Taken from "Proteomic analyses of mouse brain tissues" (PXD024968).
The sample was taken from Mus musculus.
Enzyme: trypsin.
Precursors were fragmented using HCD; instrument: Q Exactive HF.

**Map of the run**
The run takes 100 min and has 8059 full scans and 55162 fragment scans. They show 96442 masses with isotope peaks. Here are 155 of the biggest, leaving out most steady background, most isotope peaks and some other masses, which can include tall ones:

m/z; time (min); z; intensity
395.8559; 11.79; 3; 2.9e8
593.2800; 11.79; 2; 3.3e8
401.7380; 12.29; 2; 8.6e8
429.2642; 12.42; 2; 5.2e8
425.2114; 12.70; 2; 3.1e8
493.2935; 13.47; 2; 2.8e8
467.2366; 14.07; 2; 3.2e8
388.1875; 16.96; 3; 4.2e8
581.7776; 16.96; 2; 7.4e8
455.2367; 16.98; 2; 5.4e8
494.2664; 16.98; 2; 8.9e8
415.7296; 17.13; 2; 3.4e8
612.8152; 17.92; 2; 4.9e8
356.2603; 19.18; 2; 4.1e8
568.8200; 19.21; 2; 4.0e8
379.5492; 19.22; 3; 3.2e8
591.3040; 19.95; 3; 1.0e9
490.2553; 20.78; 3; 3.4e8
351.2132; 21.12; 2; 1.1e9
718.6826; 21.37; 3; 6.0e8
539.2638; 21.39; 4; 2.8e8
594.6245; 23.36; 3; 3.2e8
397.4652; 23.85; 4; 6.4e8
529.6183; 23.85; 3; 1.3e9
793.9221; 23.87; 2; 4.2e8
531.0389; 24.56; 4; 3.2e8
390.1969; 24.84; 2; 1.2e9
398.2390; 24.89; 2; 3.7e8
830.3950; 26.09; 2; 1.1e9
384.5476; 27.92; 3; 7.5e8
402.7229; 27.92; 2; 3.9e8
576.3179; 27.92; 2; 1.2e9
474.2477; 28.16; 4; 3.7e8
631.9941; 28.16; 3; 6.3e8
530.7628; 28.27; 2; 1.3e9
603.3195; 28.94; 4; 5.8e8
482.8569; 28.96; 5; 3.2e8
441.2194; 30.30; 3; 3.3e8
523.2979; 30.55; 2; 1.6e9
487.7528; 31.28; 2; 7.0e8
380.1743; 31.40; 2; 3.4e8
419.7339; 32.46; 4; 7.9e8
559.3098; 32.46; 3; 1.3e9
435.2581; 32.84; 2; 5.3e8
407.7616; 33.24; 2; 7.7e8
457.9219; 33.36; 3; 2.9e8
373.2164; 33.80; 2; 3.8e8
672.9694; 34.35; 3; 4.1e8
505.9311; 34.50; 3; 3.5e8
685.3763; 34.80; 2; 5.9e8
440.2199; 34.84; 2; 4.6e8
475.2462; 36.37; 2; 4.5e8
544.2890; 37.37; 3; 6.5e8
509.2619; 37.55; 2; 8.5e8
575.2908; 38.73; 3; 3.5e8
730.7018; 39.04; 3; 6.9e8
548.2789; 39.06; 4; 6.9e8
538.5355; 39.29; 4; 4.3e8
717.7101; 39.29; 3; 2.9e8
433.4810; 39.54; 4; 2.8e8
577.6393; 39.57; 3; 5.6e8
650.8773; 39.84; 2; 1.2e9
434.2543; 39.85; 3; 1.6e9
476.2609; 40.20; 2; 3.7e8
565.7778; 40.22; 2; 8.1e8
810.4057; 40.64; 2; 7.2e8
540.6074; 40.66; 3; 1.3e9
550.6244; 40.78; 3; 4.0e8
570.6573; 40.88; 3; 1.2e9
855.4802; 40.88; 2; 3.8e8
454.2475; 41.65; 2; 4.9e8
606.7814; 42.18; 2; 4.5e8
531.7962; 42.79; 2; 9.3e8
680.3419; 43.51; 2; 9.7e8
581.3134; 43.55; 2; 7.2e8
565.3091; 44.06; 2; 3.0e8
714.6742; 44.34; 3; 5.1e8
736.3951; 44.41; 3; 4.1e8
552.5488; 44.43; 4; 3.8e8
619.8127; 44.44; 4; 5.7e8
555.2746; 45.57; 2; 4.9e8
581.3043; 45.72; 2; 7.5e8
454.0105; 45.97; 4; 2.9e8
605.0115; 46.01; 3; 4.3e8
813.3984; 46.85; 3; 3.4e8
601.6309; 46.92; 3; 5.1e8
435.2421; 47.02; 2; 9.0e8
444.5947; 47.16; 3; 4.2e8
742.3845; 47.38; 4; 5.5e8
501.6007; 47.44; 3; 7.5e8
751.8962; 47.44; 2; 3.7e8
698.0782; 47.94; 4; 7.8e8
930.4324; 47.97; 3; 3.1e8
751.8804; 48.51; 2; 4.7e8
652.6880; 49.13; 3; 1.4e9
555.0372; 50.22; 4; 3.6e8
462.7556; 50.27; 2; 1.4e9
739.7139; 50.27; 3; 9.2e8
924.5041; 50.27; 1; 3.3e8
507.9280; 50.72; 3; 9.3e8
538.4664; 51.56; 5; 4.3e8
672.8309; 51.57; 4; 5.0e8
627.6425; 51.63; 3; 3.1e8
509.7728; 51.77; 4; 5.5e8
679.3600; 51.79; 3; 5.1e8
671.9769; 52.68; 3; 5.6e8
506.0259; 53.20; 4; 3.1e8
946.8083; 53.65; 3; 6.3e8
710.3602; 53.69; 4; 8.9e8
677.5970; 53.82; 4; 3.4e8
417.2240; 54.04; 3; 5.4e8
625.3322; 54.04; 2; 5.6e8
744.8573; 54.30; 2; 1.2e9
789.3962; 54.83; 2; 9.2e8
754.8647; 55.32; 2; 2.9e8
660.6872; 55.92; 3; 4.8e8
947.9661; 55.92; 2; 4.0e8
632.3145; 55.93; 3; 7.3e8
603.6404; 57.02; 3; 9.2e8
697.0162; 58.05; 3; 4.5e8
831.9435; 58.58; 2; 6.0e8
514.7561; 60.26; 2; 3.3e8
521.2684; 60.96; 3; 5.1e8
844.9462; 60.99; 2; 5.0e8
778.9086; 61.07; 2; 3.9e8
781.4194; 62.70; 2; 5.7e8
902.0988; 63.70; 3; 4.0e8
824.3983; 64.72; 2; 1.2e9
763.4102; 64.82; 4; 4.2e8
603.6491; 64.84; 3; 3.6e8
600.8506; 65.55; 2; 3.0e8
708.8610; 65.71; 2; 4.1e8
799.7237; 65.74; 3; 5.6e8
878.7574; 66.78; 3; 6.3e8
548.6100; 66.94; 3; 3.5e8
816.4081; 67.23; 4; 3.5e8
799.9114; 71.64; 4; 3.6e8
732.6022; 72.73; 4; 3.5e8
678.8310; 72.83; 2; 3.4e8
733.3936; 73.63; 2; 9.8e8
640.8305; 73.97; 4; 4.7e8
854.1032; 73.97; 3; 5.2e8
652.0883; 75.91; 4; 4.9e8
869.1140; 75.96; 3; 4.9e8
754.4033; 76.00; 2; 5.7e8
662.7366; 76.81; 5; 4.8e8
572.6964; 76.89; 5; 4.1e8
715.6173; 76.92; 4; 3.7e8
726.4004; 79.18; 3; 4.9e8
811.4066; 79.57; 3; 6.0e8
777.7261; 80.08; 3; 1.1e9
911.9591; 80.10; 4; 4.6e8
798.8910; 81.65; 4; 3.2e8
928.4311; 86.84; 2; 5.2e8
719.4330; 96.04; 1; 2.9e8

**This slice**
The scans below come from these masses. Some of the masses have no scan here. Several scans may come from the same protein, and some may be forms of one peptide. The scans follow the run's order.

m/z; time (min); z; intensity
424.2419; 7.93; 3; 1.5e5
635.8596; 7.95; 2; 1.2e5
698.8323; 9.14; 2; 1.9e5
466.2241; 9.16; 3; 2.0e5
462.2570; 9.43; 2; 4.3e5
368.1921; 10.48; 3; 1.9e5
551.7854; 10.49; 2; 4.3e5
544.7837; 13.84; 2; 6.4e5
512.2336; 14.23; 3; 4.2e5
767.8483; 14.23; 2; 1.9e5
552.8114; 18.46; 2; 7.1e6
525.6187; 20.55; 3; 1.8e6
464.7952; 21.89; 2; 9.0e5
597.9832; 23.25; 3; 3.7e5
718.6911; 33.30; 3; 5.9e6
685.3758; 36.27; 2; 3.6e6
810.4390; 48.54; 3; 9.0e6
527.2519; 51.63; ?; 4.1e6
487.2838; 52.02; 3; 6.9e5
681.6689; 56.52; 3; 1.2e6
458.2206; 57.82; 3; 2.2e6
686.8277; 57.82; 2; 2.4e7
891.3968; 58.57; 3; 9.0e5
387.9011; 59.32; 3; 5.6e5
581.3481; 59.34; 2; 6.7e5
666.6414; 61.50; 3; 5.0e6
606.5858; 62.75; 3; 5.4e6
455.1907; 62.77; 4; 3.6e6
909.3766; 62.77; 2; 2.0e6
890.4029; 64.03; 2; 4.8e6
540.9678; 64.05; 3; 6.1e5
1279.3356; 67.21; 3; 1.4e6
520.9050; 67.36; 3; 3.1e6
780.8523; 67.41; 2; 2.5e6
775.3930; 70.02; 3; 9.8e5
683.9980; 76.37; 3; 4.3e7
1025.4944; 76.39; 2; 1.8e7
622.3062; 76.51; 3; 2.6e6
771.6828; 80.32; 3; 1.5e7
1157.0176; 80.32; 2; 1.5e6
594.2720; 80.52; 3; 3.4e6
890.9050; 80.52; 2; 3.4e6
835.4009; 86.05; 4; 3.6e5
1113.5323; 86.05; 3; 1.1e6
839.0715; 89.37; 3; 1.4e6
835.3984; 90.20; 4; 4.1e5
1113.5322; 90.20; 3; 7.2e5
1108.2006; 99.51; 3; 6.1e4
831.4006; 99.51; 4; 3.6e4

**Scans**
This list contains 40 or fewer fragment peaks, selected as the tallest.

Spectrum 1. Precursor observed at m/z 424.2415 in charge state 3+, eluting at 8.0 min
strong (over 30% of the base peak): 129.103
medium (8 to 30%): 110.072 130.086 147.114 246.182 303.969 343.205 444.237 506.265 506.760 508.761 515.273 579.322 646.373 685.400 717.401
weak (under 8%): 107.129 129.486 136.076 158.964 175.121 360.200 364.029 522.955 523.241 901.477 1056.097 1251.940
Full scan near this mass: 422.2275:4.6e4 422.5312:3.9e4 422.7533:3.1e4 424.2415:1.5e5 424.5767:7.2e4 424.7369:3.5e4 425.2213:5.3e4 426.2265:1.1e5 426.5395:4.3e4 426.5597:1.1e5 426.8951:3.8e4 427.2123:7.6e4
Assignments:
y1-18	129.103
y1-17	130.086
y1	147.114
y2	246.182
y6(2+)	343.205
y9-18(2+)	506.265
y9-17(2+)	506.760
y9(2+)	515.273
y10(2+)	579.322
y6	685.400
y8	901.477
Call: LKQSEPGREVK [0.99]

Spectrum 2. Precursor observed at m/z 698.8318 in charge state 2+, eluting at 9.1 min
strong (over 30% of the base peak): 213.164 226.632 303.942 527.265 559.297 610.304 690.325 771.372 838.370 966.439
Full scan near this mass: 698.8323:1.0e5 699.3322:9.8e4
Assignments:
y5	559.297
p-17(2+)	690.325
y7	771.372
b8	838.370
b9	966.439
Call: GGPREEPDQAQGR [0.90]

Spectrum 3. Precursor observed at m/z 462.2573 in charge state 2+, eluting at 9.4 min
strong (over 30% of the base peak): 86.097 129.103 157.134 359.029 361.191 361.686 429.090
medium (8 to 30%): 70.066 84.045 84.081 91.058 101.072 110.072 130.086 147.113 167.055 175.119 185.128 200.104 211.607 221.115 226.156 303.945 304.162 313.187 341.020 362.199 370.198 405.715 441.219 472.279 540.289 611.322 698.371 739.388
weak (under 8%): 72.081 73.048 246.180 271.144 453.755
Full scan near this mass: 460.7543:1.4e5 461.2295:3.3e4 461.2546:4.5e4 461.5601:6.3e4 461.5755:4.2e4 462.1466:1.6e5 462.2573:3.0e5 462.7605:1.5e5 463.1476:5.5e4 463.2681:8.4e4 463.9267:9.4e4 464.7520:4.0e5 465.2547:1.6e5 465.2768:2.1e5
Assignments:
Imm-V	72.081
Imm-E-18	84.045
Imm-L/I	86.097
Imm-Q	101.072
Imm-H	110.072
a2	157.134
y1	175.119
b2	185.128
int AQ	200.104
y2	304.162
b3	313.187
y6-18(2+)	361.191
y6-17(2+)	361.686
y6(2+)	370.198
y7(2+)	405.715
y3	441.219
y4	540.289
y5	611.322
y6	739.388
Call: LAQAVHER [0.99]

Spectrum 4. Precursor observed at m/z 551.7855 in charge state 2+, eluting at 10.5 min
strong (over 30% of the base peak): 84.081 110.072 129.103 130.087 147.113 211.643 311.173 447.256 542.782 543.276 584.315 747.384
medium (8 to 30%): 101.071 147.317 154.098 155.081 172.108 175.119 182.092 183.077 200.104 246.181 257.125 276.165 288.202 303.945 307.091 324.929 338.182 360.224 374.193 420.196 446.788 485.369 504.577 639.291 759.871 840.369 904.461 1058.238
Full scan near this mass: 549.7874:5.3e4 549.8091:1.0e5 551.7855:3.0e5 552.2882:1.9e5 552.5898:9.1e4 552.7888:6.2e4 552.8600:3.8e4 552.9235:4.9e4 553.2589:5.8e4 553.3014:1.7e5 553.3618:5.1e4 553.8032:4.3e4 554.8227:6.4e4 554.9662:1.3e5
Assignments:
Imm-K-17	84.081
a1	101.071
Imm-H	110.072
y1-18	129.103
y1-17	130.087
y1	147.113
a2	172.108
b2-18	182.092
b2-17	183.077
b2	200.104
y2	246.181
b3	257.125
b4-18	338.182
y3	360.224
y6(2+)	374.193
b8-18(2+)	420.196
y4	447.256
p-18(2+)	542.782
p-17(2+)	543.276
y5	584.315
b6-17	639.291
y6	747.384
b8-17	840.369
Call: QAGVYHSNVK [0.99]

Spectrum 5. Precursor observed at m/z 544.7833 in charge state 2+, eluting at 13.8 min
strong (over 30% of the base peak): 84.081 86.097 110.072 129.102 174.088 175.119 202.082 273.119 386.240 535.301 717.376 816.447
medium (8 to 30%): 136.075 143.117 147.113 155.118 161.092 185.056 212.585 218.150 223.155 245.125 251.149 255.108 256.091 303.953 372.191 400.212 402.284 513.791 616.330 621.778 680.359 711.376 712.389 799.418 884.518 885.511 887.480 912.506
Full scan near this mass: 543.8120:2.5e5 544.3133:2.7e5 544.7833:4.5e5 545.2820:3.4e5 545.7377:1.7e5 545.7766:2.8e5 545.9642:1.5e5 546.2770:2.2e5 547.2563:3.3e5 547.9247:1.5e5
Assignments:
Imm-K-17	84.081
y1-18	129.102
y1	147.113
a2	174.088
b2-17	185.056
b2	202.082
y2	218.150
a3	245.125
b3-18	255.108
b3-17	256.091
b3	273.119
b4	372.191
y4	386.240
y8-17(2+)	400.212
y6	616.330
y7	717.376
y8-17	799.418
y8	816.447
y9	887.480
Call: NSAVTTEPAAK [0.99]

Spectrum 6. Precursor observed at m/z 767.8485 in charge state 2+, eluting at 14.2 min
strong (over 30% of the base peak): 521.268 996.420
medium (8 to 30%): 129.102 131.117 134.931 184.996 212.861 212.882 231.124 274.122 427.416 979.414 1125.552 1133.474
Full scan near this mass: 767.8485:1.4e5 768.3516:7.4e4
Assignments:
b2	274.122
b4-18	521.268
y8	996.420
y9	1133.474
Call: IC(cam)KHPESNFC(cam)SR [0.90]

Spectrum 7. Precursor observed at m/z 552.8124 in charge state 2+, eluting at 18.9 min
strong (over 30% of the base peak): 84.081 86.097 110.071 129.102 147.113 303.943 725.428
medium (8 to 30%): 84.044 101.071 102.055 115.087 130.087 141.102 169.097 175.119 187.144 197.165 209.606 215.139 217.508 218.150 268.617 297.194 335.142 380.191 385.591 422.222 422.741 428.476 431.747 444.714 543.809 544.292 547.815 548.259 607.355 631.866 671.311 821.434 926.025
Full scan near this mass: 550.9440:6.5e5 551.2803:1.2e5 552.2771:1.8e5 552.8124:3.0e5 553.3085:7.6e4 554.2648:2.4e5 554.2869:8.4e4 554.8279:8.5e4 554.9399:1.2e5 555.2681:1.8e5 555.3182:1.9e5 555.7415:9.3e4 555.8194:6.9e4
Assignments: no ion series assigned
Call: none found

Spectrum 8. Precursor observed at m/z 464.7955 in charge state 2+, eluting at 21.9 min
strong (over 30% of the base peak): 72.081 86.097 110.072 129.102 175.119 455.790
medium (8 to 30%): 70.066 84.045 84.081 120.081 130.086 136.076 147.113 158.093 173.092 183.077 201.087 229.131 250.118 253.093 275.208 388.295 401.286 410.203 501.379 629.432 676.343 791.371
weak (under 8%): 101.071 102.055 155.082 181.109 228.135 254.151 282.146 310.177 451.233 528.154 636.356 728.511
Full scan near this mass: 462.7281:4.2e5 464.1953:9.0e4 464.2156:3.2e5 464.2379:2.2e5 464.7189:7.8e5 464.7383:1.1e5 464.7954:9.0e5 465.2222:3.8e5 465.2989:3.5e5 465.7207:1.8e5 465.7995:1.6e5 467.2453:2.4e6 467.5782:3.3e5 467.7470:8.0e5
Assignments:
Imm-V	72.081
Imm-E-18	84.045
Imm-K-17	84.081
Imm-L/I	86.097
Imm-Q	101.071
a1	102.055
y1-18	129.102
y1-17	130.086
y1	147.113
a2	173.092
b2-18	183.077
b2	201.087
y2	275.208
b3-18	282.146
y3	388.295
b4-18	410.203
p-18(2+)	455.790
y4	501.379
y5	629.432
y6	728.511
Call: EAVQLLKK [0.99]
Further peaks fit a co-eluting peptide: HDC(cam)DLLR, 2+, precursor 464.72. Ions: y1 175.119, b2 253.093, y3 401.286, b4 528.154, y5 676.343, y6 791.371

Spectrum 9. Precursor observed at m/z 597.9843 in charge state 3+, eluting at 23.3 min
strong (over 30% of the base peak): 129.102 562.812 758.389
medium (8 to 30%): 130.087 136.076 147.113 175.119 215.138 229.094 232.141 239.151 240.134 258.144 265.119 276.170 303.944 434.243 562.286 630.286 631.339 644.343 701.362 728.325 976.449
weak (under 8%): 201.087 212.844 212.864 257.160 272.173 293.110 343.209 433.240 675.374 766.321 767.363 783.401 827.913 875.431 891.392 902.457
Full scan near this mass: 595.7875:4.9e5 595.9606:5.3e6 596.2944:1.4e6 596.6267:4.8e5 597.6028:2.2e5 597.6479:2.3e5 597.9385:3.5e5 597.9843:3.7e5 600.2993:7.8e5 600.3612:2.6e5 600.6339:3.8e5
Assignments:
Imm-Y	136.076
y1	175.119
y2	232.141
b2	276.170
int SRV	343.209
y10(2+)	562.812
y11(2+)	644.343
y12(2+)	701.362
y13(2+)	758.389
y7-17	783.401
Call: FKNNYPVQPSRVEGR picked at isotope +1 [0.90]

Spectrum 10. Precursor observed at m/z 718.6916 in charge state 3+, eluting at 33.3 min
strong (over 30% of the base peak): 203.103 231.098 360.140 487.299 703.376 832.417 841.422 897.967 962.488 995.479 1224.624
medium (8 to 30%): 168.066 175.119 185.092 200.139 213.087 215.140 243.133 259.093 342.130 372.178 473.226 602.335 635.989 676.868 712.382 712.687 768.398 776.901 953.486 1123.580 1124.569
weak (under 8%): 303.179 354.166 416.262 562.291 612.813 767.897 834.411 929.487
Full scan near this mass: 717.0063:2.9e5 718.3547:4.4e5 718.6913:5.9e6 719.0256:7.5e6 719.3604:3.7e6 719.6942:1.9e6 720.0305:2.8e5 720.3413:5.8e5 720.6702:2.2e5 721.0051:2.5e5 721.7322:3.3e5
Assignments:
y1	175.119
a2	203.103
b2-18	213.087
int EL-28	215.140
b2	231.098
int EL	243.133
b3-18	342.130
int ELE-18	354.166
b3	360.140
int ELE	372.178
b4	473.226
p-18(3+)	712.687
y13-18(2+)	767.897
y13-18(2+) 13C	768.398
y13(2+)	776.901
y14-18(2+)	832.417
y14(2+)	841.422
y15(2+)	897.967
y16-18(2+)	953.486
y16(2+)	962.488
Call: ETELELREQLDM(ox)AGARVR with a sodium ion in place of a proton (+21.982 Da); the site is not settled [0.40]

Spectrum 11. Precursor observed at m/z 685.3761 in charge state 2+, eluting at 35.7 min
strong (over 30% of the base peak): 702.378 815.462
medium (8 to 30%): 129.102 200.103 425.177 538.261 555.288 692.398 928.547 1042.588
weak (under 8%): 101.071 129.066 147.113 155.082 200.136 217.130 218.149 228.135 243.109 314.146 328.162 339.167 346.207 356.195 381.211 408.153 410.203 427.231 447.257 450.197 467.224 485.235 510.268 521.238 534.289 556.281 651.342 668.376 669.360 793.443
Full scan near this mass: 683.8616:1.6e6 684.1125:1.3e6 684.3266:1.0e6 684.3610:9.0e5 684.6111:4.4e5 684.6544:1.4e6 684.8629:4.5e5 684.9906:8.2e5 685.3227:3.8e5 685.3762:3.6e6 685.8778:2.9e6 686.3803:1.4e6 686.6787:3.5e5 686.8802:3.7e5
Assignments:
a2	101.071
b2	129.066
y1-18	129.102
y1	147.113
b3	200.103
y2	218.149
int NI	228.135
int QN	243.109
int AQN	314.146
b4	328.162
y4	346.207
int QNI	356.195
b5-17	425.177
int AQNI	427.231
y5	447.257
int PASTGA	485.235
y6	534.289
b6-17	538.261
b6	555.288
b7-17	651.342
b7	668.376
y8	702.378
y9	815.462
y10	928.547
y11	1042.588
Call: GAAQNIIPASTGAAK [0.99]

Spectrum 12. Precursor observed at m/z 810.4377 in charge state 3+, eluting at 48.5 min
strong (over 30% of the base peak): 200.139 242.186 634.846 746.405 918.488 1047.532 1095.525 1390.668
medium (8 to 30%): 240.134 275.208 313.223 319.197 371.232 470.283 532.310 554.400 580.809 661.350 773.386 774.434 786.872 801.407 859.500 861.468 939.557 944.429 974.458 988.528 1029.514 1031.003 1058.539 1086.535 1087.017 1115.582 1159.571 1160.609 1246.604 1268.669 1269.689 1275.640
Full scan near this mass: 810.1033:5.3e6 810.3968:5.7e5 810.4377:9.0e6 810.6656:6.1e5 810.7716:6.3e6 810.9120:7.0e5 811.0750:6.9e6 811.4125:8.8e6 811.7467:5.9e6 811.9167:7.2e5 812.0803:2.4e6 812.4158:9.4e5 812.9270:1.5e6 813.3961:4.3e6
Assignments: no ion series assigned
Call: unidentified

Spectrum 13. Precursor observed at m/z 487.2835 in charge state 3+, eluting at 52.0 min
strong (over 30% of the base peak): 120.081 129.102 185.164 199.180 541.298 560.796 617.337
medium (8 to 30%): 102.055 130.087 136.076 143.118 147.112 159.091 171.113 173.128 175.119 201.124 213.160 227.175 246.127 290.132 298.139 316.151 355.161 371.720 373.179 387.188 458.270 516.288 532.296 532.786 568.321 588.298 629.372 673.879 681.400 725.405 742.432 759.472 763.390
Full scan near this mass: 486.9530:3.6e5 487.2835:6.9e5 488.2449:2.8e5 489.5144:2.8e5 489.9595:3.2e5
Assignments:
Imm-F	120.081
int IG-28	143.118
int IG	171.113
int LS-28	173.128
y1	175.119
a2	199.180
int LS	201.124
b2	227.175
y7(2+)	371.720
y5	532.296
y11(2+)	560.796
int PLSGGR	568.321
y12(2+)	617.337
y13(2+)	673.879
y7-17	725.405
y7	742.432
Call: ILIGSSFPLSGGRR [0.90]

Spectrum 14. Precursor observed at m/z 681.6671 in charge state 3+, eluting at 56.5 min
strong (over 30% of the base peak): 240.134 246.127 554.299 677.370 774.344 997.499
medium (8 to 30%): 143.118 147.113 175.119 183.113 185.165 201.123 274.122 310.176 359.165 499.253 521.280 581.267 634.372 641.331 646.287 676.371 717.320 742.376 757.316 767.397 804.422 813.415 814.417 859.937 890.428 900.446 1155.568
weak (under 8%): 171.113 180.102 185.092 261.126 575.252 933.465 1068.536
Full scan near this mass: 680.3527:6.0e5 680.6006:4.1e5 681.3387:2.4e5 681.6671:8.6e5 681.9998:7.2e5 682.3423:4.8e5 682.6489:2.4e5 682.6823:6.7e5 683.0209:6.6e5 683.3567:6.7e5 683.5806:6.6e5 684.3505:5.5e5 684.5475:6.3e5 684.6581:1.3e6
Assignments: no ion series assigned
Call: no confident match
Some peaks fit a peptide that may have been co-isolated: IM(ox)AENAAGISAPSATSPFYK, 3+, precursor 681.33. Ions: y1 147.113, b2 261.126, y2 310.176, y4 554.299, b5 575.252, y5 641.331, b6 646.287, b7 717.320, y6 742.376, b8 774.344, y7 813.415, y8 900.446, y9 997.499, y10 1068.536, y11 1155.568

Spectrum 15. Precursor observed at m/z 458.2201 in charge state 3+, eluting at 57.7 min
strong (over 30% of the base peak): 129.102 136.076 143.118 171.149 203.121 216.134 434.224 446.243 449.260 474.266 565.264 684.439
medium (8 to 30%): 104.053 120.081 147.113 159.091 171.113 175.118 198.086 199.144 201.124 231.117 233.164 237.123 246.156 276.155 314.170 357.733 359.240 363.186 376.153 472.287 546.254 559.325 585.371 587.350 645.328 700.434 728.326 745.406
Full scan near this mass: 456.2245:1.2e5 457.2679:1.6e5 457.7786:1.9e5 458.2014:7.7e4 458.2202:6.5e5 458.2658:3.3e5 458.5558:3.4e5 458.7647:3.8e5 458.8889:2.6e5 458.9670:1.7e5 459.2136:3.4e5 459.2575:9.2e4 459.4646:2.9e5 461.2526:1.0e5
Assignments:
Imm-M	104.053
Imm-Y	136.076
a2	171.149
b2	199.144
y2	276.155
b3	314.170
y3	363.186
int DLM(ox)	376.153
y4	434.224
y5	565.264
b6	645.328
y6	728.326
Call: VVDLM(ox)AYMASKE [0.99]
Further peaks fit a co-eluting peptide: QSLLDLAR, 2+, precursor 458.27. Ions: y1 175.118, y2 246.156, y3 359.240, y4 474.266, y5 587.350, y6 700.434

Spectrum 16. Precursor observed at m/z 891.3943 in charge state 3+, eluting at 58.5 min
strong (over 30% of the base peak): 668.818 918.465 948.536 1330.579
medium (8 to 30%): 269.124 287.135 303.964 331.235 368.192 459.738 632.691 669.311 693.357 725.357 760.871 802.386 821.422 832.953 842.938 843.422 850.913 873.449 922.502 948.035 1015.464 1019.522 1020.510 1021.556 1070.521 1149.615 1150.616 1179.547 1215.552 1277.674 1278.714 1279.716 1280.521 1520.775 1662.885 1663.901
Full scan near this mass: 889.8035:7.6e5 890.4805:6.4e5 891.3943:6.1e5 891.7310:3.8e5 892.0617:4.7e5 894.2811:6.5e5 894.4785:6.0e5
Assignments:
y2-17	287.135
y8(2+)	459.738
y5	693.357
y7	821.422
b7	843.422
y8	918.465
b9	1015.464
y9	1019.522
y10	1179.547
b11	1215.552
b12	1330.579
Call: LSVREEEGDAEDYC(cam)TPGAFELER [0.90]

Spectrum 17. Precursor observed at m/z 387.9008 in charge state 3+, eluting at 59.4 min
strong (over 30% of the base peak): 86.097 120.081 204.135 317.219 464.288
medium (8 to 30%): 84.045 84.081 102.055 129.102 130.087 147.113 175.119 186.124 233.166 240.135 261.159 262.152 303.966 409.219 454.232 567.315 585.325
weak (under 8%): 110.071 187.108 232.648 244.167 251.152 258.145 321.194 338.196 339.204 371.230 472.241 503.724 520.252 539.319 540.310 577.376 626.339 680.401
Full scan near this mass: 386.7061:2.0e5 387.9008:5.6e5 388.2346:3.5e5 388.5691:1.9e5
Assignments:
Imm-E-18	84.045
Imm-K-17	84.081
Imm-L/I	86.097
a1	102.055
Imm-F	120.081
y1-18	129.102
y1-17	130.087
y1	147.113
y2-18	186.124
y2-17	187.108
y2	204.135
y4(2+)	232.648
int LF-28	233.166
b2-18	240.135
b2	258.145
int LF	261.159
y3	317.219
b3-18	339.204
b4-18	454.232
y4	464.288
b4	472.241
b5-18	567.315
y5	577.376
b5	585.325
b6-18	680.401
Call: EKVDLLFLGK [0.99]

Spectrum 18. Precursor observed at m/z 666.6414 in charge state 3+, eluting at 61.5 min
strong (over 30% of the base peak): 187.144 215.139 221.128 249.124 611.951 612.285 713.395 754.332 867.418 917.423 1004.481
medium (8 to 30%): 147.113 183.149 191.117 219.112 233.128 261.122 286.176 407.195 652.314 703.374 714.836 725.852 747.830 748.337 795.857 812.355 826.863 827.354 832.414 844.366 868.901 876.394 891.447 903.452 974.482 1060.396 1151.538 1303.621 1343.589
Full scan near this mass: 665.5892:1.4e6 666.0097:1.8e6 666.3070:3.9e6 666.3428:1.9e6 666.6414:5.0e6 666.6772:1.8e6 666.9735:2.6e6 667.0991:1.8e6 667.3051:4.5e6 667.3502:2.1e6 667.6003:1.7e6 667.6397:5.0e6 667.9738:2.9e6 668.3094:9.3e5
Assignments:
y12(2+)	652.314
y13(2+)	725.852
y7	748.337
b15(2+)	826.863
y16-18(2+)	876.394
y12	1303.621
Call: DIGDFFNSPKEEGPPGNR and a sodium ion in place of a proton (+21.982 Da), position not fixed by the fragments [0.40]

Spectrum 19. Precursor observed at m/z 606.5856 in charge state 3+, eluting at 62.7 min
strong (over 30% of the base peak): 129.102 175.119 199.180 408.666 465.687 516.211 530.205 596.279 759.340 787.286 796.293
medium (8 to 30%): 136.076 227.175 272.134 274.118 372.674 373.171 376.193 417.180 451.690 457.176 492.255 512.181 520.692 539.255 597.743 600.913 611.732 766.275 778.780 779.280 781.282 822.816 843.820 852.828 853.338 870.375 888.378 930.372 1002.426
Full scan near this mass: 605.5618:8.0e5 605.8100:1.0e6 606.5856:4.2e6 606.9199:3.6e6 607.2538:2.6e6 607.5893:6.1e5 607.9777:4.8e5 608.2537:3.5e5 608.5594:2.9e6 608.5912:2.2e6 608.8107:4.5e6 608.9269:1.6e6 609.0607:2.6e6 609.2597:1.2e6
Assignments:
Imm-Y	136.076
y1	175.119
a2	199.180
b2	227.175
y2-17	272.134
int SW	274.118
y3	376.193
y4	539.255
y5	596.279
p-17(3+)	600.913
y6	759.340
y12-18(2+)	787.286
y12(2+)	796.293
y13-18(2+)	843.820
y13(2+)	852.828
y7-18	870.375
y7	888.378
b7	930.372
y8	1002.426
Call: LISWYDNEYGYSNR with a calcium ion in place of two protons (+37.947 Da) (unlocalised) [0.90]

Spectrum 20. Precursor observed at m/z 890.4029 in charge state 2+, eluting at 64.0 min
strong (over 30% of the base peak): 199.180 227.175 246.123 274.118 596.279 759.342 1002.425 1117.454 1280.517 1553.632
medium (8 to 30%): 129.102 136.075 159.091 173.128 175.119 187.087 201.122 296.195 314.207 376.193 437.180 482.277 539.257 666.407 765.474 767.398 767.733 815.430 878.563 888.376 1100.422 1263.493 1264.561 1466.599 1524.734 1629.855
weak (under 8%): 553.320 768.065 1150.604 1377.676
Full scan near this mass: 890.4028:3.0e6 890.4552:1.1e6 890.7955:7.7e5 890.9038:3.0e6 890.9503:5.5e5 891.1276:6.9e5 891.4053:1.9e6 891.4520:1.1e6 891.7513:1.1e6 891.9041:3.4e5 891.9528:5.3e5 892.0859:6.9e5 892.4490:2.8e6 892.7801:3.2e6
Compared with scan 19, this peptide measures about 37.94 Da lighter. The peaks in common include scan 19's b2, y1, y3, y4, y5, y6, y7 and y8.
Assignments:
Imm-Y	136.075
Imm-W	159.091
int IS-28	173.128
y1	175.119
a2	199.180
int IS	201.122
b2	227.175
int SW-28	246.123
int SW	274.118
b3-18	296.195
b3	314.207
y3	376.193
int SWY	437.180
b4-18	482.277
y4	539.257
y5	596.279
y6	759.342
y7	888.376
y8	1002.425
y9-17	1100.422
y9	1117.454
y10-17	1263.493
y10	1280.517
y11	1466.599
y12	1553.632
Call: LISWYDNEYGYSNR [0.99]

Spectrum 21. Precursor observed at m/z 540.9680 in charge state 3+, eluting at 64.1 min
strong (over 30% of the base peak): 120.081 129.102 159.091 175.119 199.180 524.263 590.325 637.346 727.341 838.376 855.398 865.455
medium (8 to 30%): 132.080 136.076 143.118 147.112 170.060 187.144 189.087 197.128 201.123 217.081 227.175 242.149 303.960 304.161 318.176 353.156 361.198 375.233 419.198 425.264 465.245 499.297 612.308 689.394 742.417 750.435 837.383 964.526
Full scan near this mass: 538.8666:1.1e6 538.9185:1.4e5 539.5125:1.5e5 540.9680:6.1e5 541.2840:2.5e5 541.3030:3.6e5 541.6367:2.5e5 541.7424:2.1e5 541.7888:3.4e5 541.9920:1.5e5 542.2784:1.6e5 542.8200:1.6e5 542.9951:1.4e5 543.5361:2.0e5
Assignments:
Imm-Y	136.076
Imm-W	159.091
y1	175.119
y2	361.198
y3	524.263
y4	637.346
y5	750.435
y6	865.455
y7	964.526
Call: WKDKVVDLLYWR [0.99]
Further peaks fit a co-eluting peptide: LLQDFFNGK, 2+, precursor 541.29. Ions: y1 147.112, b2 227.175, y3 318.176, y4 465.245, y6 727.341, y7 855.398

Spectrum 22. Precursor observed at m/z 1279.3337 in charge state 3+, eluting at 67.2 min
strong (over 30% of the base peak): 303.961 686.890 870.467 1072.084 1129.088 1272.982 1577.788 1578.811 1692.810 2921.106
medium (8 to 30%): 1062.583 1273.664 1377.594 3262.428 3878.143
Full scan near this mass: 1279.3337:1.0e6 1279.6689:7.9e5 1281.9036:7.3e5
Assignments: no ion series assigned
Call: not identified

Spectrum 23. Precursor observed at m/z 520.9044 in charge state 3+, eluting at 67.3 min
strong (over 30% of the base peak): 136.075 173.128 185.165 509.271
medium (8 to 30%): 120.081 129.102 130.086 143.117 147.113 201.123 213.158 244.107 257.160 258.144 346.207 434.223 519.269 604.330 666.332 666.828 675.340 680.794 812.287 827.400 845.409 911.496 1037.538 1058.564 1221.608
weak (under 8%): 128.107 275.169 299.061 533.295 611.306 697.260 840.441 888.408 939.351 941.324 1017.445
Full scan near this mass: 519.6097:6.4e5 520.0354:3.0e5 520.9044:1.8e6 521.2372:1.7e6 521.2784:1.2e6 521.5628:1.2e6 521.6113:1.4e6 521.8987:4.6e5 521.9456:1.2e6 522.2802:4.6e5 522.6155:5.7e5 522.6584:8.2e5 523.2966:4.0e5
Assignments:
y1-18	129.102
y1-17	130.086
Imm-Y	136.075
y1	147.113
a2	173.128
b2	201.123
y2-18	257.160
y2-17	258.144
y2	275.169
y3	346.207
y4	509.271
y11(2+)	680.794
y7	888.408
b8	939.351
y8	1017.445
Call: SIDDLEDELYAQK and a sodium ion in place of a proton (+21.982 Da), position not fixed by the fragments [0.90]

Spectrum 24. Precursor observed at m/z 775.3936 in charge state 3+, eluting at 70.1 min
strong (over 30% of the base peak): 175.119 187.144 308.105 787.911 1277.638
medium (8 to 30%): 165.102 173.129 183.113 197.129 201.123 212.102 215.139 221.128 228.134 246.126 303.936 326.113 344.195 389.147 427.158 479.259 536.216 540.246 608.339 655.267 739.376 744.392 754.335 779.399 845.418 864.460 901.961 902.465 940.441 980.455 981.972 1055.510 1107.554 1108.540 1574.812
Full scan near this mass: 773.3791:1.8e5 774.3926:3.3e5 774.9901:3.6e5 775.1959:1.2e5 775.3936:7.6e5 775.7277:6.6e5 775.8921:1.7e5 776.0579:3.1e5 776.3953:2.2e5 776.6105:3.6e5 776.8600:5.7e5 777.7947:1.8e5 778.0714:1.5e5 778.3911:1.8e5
Assignments:
int SL-28	173.129
int SL-18	183.113
a2	187.144
b2-18	197.129
int SL	201.123
b2	215.139
int LN	228.134
int FC(cam)	308.105
b3-18	344.195
int C(cam)ID	389.147
y4	479.259
int FC(cam)ID	536.216
y13(2+)	739.376
y14-17(2+)	779.399
y14(2+)	787.911
y15(2+)	845.418
y7	864.460
y16(2+)	901.961
y16(2+) 13C	902.465
y17(2+)	981.972
y18(2+)	1055.510
y9	1107.554
y11	1277.638
y14	1574.812
Call: ITFC(cam)IDPSLGLNEEQKGFQK [0.99]

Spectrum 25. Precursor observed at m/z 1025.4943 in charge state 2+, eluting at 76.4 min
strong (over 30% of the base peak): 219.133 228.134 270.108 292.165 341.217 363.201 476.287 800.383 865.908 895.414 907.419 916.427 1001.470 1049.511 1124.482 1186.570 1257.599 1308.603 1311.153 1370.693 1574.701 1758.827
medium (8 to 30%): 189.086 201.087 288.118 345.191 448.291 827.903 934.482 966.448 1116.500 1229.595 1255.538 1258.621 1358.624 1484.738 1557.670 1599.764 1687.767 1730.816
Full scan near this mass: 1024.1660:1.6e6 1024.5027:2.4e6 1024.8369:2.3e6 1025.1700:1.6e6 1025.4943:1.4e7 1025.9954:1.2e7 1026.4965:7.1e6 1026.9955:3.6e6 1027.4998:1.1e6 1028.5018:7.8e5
Assignments:
int TS	189.086
y2	219.133
int LN	228.134
b2	292.165
b3-18	345.191
b3	363.201
a4	448.291
b4	476.287
b14(2+)	800.383
b15(2+)	865.908
b16-18(2+)	907.419
b16(2+)	916.427
b8	934.482
y9	1001.470
b9	1049.511
y10	1116.500
b10	1186.570
y11	1229.595
b11	1257.599
y12	1358.624
b12	1370.693
b13	1484.738
y14-17	1557.670
y14	1574.701
b14	1599.764
y15	1687.767
b15	1730.816
y16	1758.827
Call: YKAISEELDHALNDMTSI [0.99]

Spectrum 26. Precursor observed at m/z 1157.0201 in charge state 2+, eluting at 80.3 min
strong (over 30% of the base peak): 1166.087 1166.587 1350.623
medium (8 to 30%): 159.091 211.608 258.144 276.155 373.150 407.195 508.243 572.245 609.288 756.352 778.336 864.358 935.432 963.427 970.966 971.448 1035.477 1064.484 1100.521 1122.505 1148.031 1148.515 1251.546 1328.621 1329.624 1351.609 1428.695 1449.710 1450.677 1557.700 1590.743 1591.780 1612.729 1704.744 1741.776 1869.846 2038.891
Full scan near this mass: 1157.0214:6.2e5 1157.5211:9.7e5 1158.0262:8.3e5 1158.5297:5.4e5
Assignments:
Imm-W	159.091
y2-18	258.144
y2	276.155
b3	373.150
y3	407.195
y4	508.243
b6	572.245
y5	609.288
y6	756.352
b8	864.358
y17(2+)	935.432
b9	963.427
y18(2+)	970.966
y19(2+)	1035.477
y10	1100.521
p-18(2+)	1148.031
p-17(2+)	1148.515
y11	1251.546
y12	1350.623
y13	1449.710
b15	1557.700
y14	1612.729
b16	1704.744
y15	1741.776
y17	1869.846
Call: WGEAGAEYVVESTGVFTTMEK plus a sodium ion in place of a proton (+21.982 Da), site not determined [0.90]

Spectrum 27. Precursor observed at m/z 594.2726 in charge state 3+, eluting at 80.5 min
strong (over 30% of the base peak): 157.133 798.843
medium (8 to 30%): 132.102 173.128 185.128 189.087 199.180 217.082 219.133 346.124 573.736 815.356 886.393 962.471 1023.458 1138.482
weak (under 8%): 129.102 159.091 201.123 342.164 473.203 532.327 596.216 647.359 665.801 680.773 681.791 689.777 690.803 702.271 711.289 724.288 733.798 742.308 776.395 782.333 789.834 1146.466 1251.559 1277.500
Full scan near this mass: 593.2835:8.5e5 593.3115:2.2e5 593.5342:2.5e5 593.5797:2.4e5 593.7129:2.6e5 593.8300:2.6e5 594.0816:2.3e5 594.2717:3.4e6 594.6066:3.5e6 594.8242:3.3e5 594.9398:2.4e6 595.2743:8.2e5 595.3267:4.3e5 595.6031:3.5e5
Assignments:
y1	132.102
a2	157.133
b2	185.128
int TS	189.087
y2-18	201.123
int SE	217.082
y2	219.133
int SEE	346.124
b12(2+)	665.801
y12(2+)	690.803
y6	702.271
y14-18(2+)	789.834
y14(2+)	798.843
y7	815.356
y8	886.393
y9	1023.458
y10	1138.482
y11	1251.559
Call: AISEELDHALNDMTSI with a sodium ion in place of a proton (+21.982 Da) (unlocalised) [0.90]

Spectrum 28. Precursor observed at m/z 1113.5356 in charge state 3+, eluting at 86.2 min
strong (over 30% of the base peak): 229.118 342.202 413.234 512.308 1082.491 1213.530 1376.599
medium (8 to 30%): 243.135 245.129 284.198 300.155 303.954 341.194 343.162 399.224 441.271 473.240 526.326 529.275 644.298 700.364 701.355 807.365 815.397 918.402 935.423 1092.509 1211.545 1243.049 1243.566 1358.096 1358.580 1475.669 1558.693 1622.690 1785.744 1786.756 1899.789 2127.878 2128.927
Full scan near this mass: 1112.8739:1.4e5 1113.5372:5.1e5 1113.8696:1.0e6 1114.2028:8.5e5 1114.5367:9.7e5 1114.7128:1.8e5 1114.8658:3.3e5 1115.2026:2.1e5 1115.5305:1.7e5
Assignments:
b2	229.118
int EI	243.135
int PF	245.129
int IVA	284.198
y3	341.194
b3	342.202
int IND	343.162
b4	441.271
int DPFI	473.240
b5	512.308
y5	529.275
y6	644.298
int PFIDLN	700.364
y7	807.365
y8-17	918.402
y8	935.423
y9	1082.491
y10	1213.530
y20(2+)	1243.049
y11-18	1358.580
y11	1376.599
y12	1475.669
y13-64	1558.693
y13	1622.690
y14	1785.744
y14 13C	1786.756
y15	1899.789
Call: VEIVAINDPFIDLNYM(ox)VYMFQYDSTHGK [0.99]

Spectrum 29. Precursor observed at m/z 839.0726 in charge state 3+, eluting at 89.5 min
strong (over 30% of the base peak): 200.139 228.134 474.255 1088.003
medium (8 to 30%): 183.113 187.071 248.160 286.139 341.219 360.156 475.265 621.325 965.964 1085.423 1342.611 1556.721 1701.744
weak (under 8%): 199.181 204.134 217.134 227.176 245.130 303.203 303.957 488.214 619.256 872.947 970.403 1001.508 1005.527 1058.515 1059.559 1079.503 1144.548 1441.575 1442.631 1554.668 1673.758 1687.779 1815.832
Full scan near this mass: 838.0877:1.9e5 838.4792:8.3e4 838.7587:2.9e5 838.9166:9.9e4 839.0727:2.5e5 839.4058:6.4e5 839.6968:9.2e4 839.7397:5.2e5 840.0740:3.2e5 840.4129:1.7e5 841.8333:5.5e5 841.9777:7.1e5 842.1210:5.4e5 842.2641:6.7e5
Assignments:
int II-28	199.181
a2	200.139
int PF-28	217.134
int II	227.176
b2	228.134
int PF	245.130
y2	248.160
b3	341.219
int PFD	360.156
y4	474.255
int PFDQ	488.214
int PFDQM	619.256
y5	621.325
y18(2+)	1088.003
y19(2+)	1144.548
y11	1342.611
y14	1687.779
y15	1815.832
Call: NIIPFDQMTIDDLNEIFPETK + a sodium ion in place of a proton (+21.982 Da) (site open) [0.40]

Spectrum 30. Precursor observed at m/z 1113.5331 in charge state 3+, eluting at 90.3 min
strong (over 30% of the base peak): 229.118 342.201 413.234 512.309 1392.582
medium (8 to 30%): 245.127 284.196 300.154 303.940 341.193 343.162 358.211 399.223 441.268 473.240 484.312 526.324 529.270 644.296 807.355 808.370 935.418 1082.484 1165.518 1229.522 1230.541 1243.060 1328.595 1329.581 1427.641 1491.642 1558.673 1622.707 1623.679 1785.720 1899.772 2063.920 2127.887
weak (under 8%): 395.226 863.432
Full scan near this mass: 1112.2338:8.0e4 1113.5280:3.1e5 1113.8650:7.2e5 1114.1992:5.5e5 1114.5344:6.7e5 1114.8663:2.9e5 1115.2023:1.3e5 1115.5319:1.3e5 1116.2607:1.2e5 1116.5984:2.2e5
Same precursor as scan 28, but 4 min later. A modification may sit on another residue here, which would move the fragments between the two sites. Shared peaks include scan 28's y5, y6, y7, y8, y9, y13, y15 and y20(2+).
Assignments:
b2	229.118
int PF	245.127
int IVA	284.196
y3	341.193
b3	342.201
int IND	343.162
int PFI	358.211
b4	441.268
int DPFI	473.240
a5	484.312
b5	512.309
y5	529.270
y6	644.296
y7	807.355
y8	935.418
y9	1082.484
y10-64	1165.518
y10	1229.522
y20(2+)	1243.060
y11	1392.582
y12	1491.642
y13	1622.707
y15	1899.772
y17	2127.887
Call: VEIVAINDPFIDLNYMVYM(ox)FQYDSTHGK [0.99]

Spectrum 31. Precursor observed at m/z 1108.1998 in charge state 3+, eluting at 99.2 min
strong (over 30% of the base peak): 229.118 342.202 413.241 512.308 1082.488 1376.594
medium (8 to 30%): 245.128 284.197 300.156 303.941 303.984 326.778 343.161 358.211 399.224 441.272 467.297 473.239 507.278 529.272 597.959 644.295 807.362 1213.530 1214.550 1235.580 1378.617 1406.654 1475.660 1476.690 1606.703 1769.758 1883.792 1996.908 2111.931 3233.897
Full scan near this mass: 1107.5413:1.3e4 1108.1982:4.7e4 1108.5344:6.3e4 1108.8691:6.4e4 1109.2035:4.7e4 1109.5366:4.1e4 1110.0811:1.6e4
Relative to scan 30, this peptide measures about 16.00 Da lighter. The peaks in common include that scan's b2, b3, b4, b5, y5, y6, y7 and y9. Shifted by that mass: scan 30's y10 to 1213.530, y11 to 1376.594, y12 to 1475.660, y13 to 1606.703, y15 to 1883.792.
Assignments:
b2	229.118
int PF	245.128
int IVA	284.197
b3	342.202
int IND	343.161
int PFI	358.211
int EIVA	413.241
b4	441.272
int DPFI	473.239
b5	512.308
y5	529.272
y6	644.295
y7	807.362
y9	1082.488
y10	1213.530
y11	1376.594
y12	1475.660
y13	1606.703
y14	1769.758
y15	1883.792
y16	1996.908
y17	2111.931
Call: VEIVAINDPFIDLNYMVYMFQYDSTHGK [0.99]

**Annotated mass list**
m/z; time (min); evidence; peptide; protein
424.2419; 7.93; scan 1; LKQSEPGREVK; Tars3
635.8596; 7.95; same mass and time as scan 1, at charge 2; LKQSEPGREVK; Tars3
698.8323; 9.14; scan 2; GGPREEPDQAQGR; Myo18a
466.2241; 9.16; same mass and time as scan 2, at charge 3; GGPREEPDQAQGR; Myo18a
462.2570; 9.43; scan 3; LAQAVHER; Acot2
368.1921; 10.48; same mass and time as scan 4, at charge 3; QAGVYHSNVK; Nt5c3a
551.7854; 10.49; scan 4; QAGVYHSNVK; Nt5c3a
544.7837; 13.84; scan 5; NSAVTTEPAAK; Map4
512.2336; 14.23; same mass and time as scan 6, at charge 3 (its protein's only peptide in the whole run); IC(cam)KHPESNFC(cam)SR; Adh1 (rests on one peptide)
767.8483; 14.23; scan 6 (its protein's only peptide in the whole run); IC(cam)KHPESNFC(cam)SR; Adh1 (rests on one peptide)
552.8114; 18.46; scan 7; unlabelled; -
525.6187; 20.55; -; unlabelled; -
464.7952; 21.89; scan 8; EAVQLLKK; Rpl4
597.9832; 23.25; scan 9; FKNNYPVQPSRVEGR picked at isotope +1; Map4
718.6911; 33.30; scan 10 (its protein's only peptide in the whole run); ETELELREQLDM(ox)AGARVR, carrying a sodium ion in place of a proton (+21.982 Da) at an undetermined site (only a guess); Dctn1, if the peptide is right (rests on one peptide)
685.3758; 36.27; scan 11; GAAQNIIPASTGAAK; Gapdh
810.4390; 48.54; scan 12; unlabelled; -
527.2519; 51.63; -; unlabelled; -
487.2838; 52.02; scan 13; ILIGSSFPLSGGRR; Padi2
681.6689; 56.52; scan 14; unlabelled; -
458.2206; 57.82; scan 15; VVDLM(ox)AYMASKE; Gapdh
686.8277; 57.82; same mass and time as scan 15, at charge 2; VVDLM(ox)AYMASKE; Gapdh
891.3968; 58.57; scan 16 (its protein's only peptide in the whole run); LSVREEEGDAEDYC(cam)TPGAFELER; Dusp29 (rests on one peptide)
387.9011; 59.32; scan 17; EKVDLLFLGK; Etfb
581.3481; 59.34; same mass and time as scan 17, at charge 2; EKVDLLFLGK; Etfb
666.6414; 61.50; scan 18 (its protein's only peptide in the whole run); DIGDFFNSPKEEGPPGNR and a sodium ion in place of a proton (+21.982 Da), position not fixed by the fragments (only a guess); Mical2, if the peptide is right (rests on one peptide)
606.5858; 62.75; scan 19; LISWYDNEYGYSNR with a calcium ion in place of two protons (+37.947 Da); the site is not settled; Gapdh
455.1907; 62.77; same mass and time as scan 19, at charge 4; LISWYDNEYGYSNR with a calcium ion in place of two protons (+37.947 Da); the site is not settled; Gapdh
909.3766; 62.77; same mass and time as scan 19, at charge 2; LISWYDNEYGYSNR, carrying a calcium ion in place of two protons (+37.947 Da) at an undetermined site; Gapdh
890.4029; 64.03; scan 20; LISWYDNEYGYSNR; Gapdh
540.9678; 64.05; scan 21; WKDKVVDLLYWR; a variant or close relative of Rtn4
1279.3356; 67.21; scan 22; unlabelled; -
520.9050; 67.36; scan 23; SIDDLEDELYAQK with a sodium ion in place of a proton (+21.982 Da) (unlocalised); Tpm1
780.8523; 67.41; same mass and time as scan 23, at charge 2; SIDDLEDELYAQK with a sodium ion in place of a proton (+21.982 Da) (unlocalised); Tpm1
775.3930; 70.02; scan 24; ITFC(cam)IDPSLGLNEEQKGFQK; Acad8
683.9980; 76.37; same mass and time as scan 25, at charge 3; YKAISEELDHALNDMTSI; Tpm1
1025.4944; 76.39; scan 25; YKAISEELDHALNDMTSI; Tpm1
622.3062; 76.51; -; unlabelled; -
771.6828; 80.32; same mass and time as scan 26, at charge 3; WGEAGAEYVVESTGVFTTMEK and a sodium ion in place of a proton (+21.982 Da), position not fixed by the fragments; Gapdh
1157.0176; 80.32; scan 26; WGEAGAEYVVESTGVFTTMEK and a sodium ion in place of a proton (+21.982 Da), position not fixed by the fragments; Gapdh
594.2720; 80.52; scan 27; AISEELDHALNDMTSI, carrying a sodium ion in place of a proton (+21.982 Da) at an undetermined site; Tpm1
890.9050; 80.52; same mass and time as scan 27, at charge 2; AISEELDHALNDMTSI plus a sodium ion in place of a proton (+21.982 Da), site not determined; Tpm1
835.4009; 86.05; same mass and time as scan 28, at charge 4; VEIVAINDPFIDLNYM(ox)VYMFQYDSTHGK; Gapdh
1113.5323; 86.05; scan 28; VEIVAINDPFIDLNYM(ox)VYMFQYDSTHGK; Gapdh
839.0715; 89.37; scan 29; NIIPFDQMTIDDLNEIFPETK with a sodium ion in place of a proton (+21.982 Da); the site is not settled (only a guess); Atp5pd, if the peptide is right
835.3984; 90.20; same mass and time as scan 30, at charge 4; VEIVAINDPFIDLNYMVYM(ox)FQYDSTHGK; Gapdh
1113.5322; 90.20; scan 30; VEIVAINDPFIDLNYMVYM(ox)FQYDSTHGK; Gapdh
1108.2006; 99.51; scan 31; VEIVAINDPFIDLNYMVYMFQYDSTHGK; Gapdh
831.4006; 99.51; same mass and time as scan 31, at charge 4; VEIVAINDPFIDLNYMVYMFQYDSTHGK; Gapdh

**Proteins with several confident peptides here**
- Scans 5 and 9: 2 peptides of Microtubule-associated protein (Map4, A0A0G2JFH2). These scans cover residues 551-565 and 637-647 of its 1441 residues.
- Scans 11, 15, 19, 20, 26, 28, 30 and 31: 5 peptides of Glyceraldehyde-3-phosphate dehydrogenase (Gapdh, P16858). These scans cover residues 26-53, 85-105, 199-213 and 308-333 of its 333 residues.
- Scans 23, 25 and 27: 3 peptides of Tropomyosin alpha-1 chain (Tpm1, P58771). These scans cover residues 252-264 and 267-284 of its 284 residues.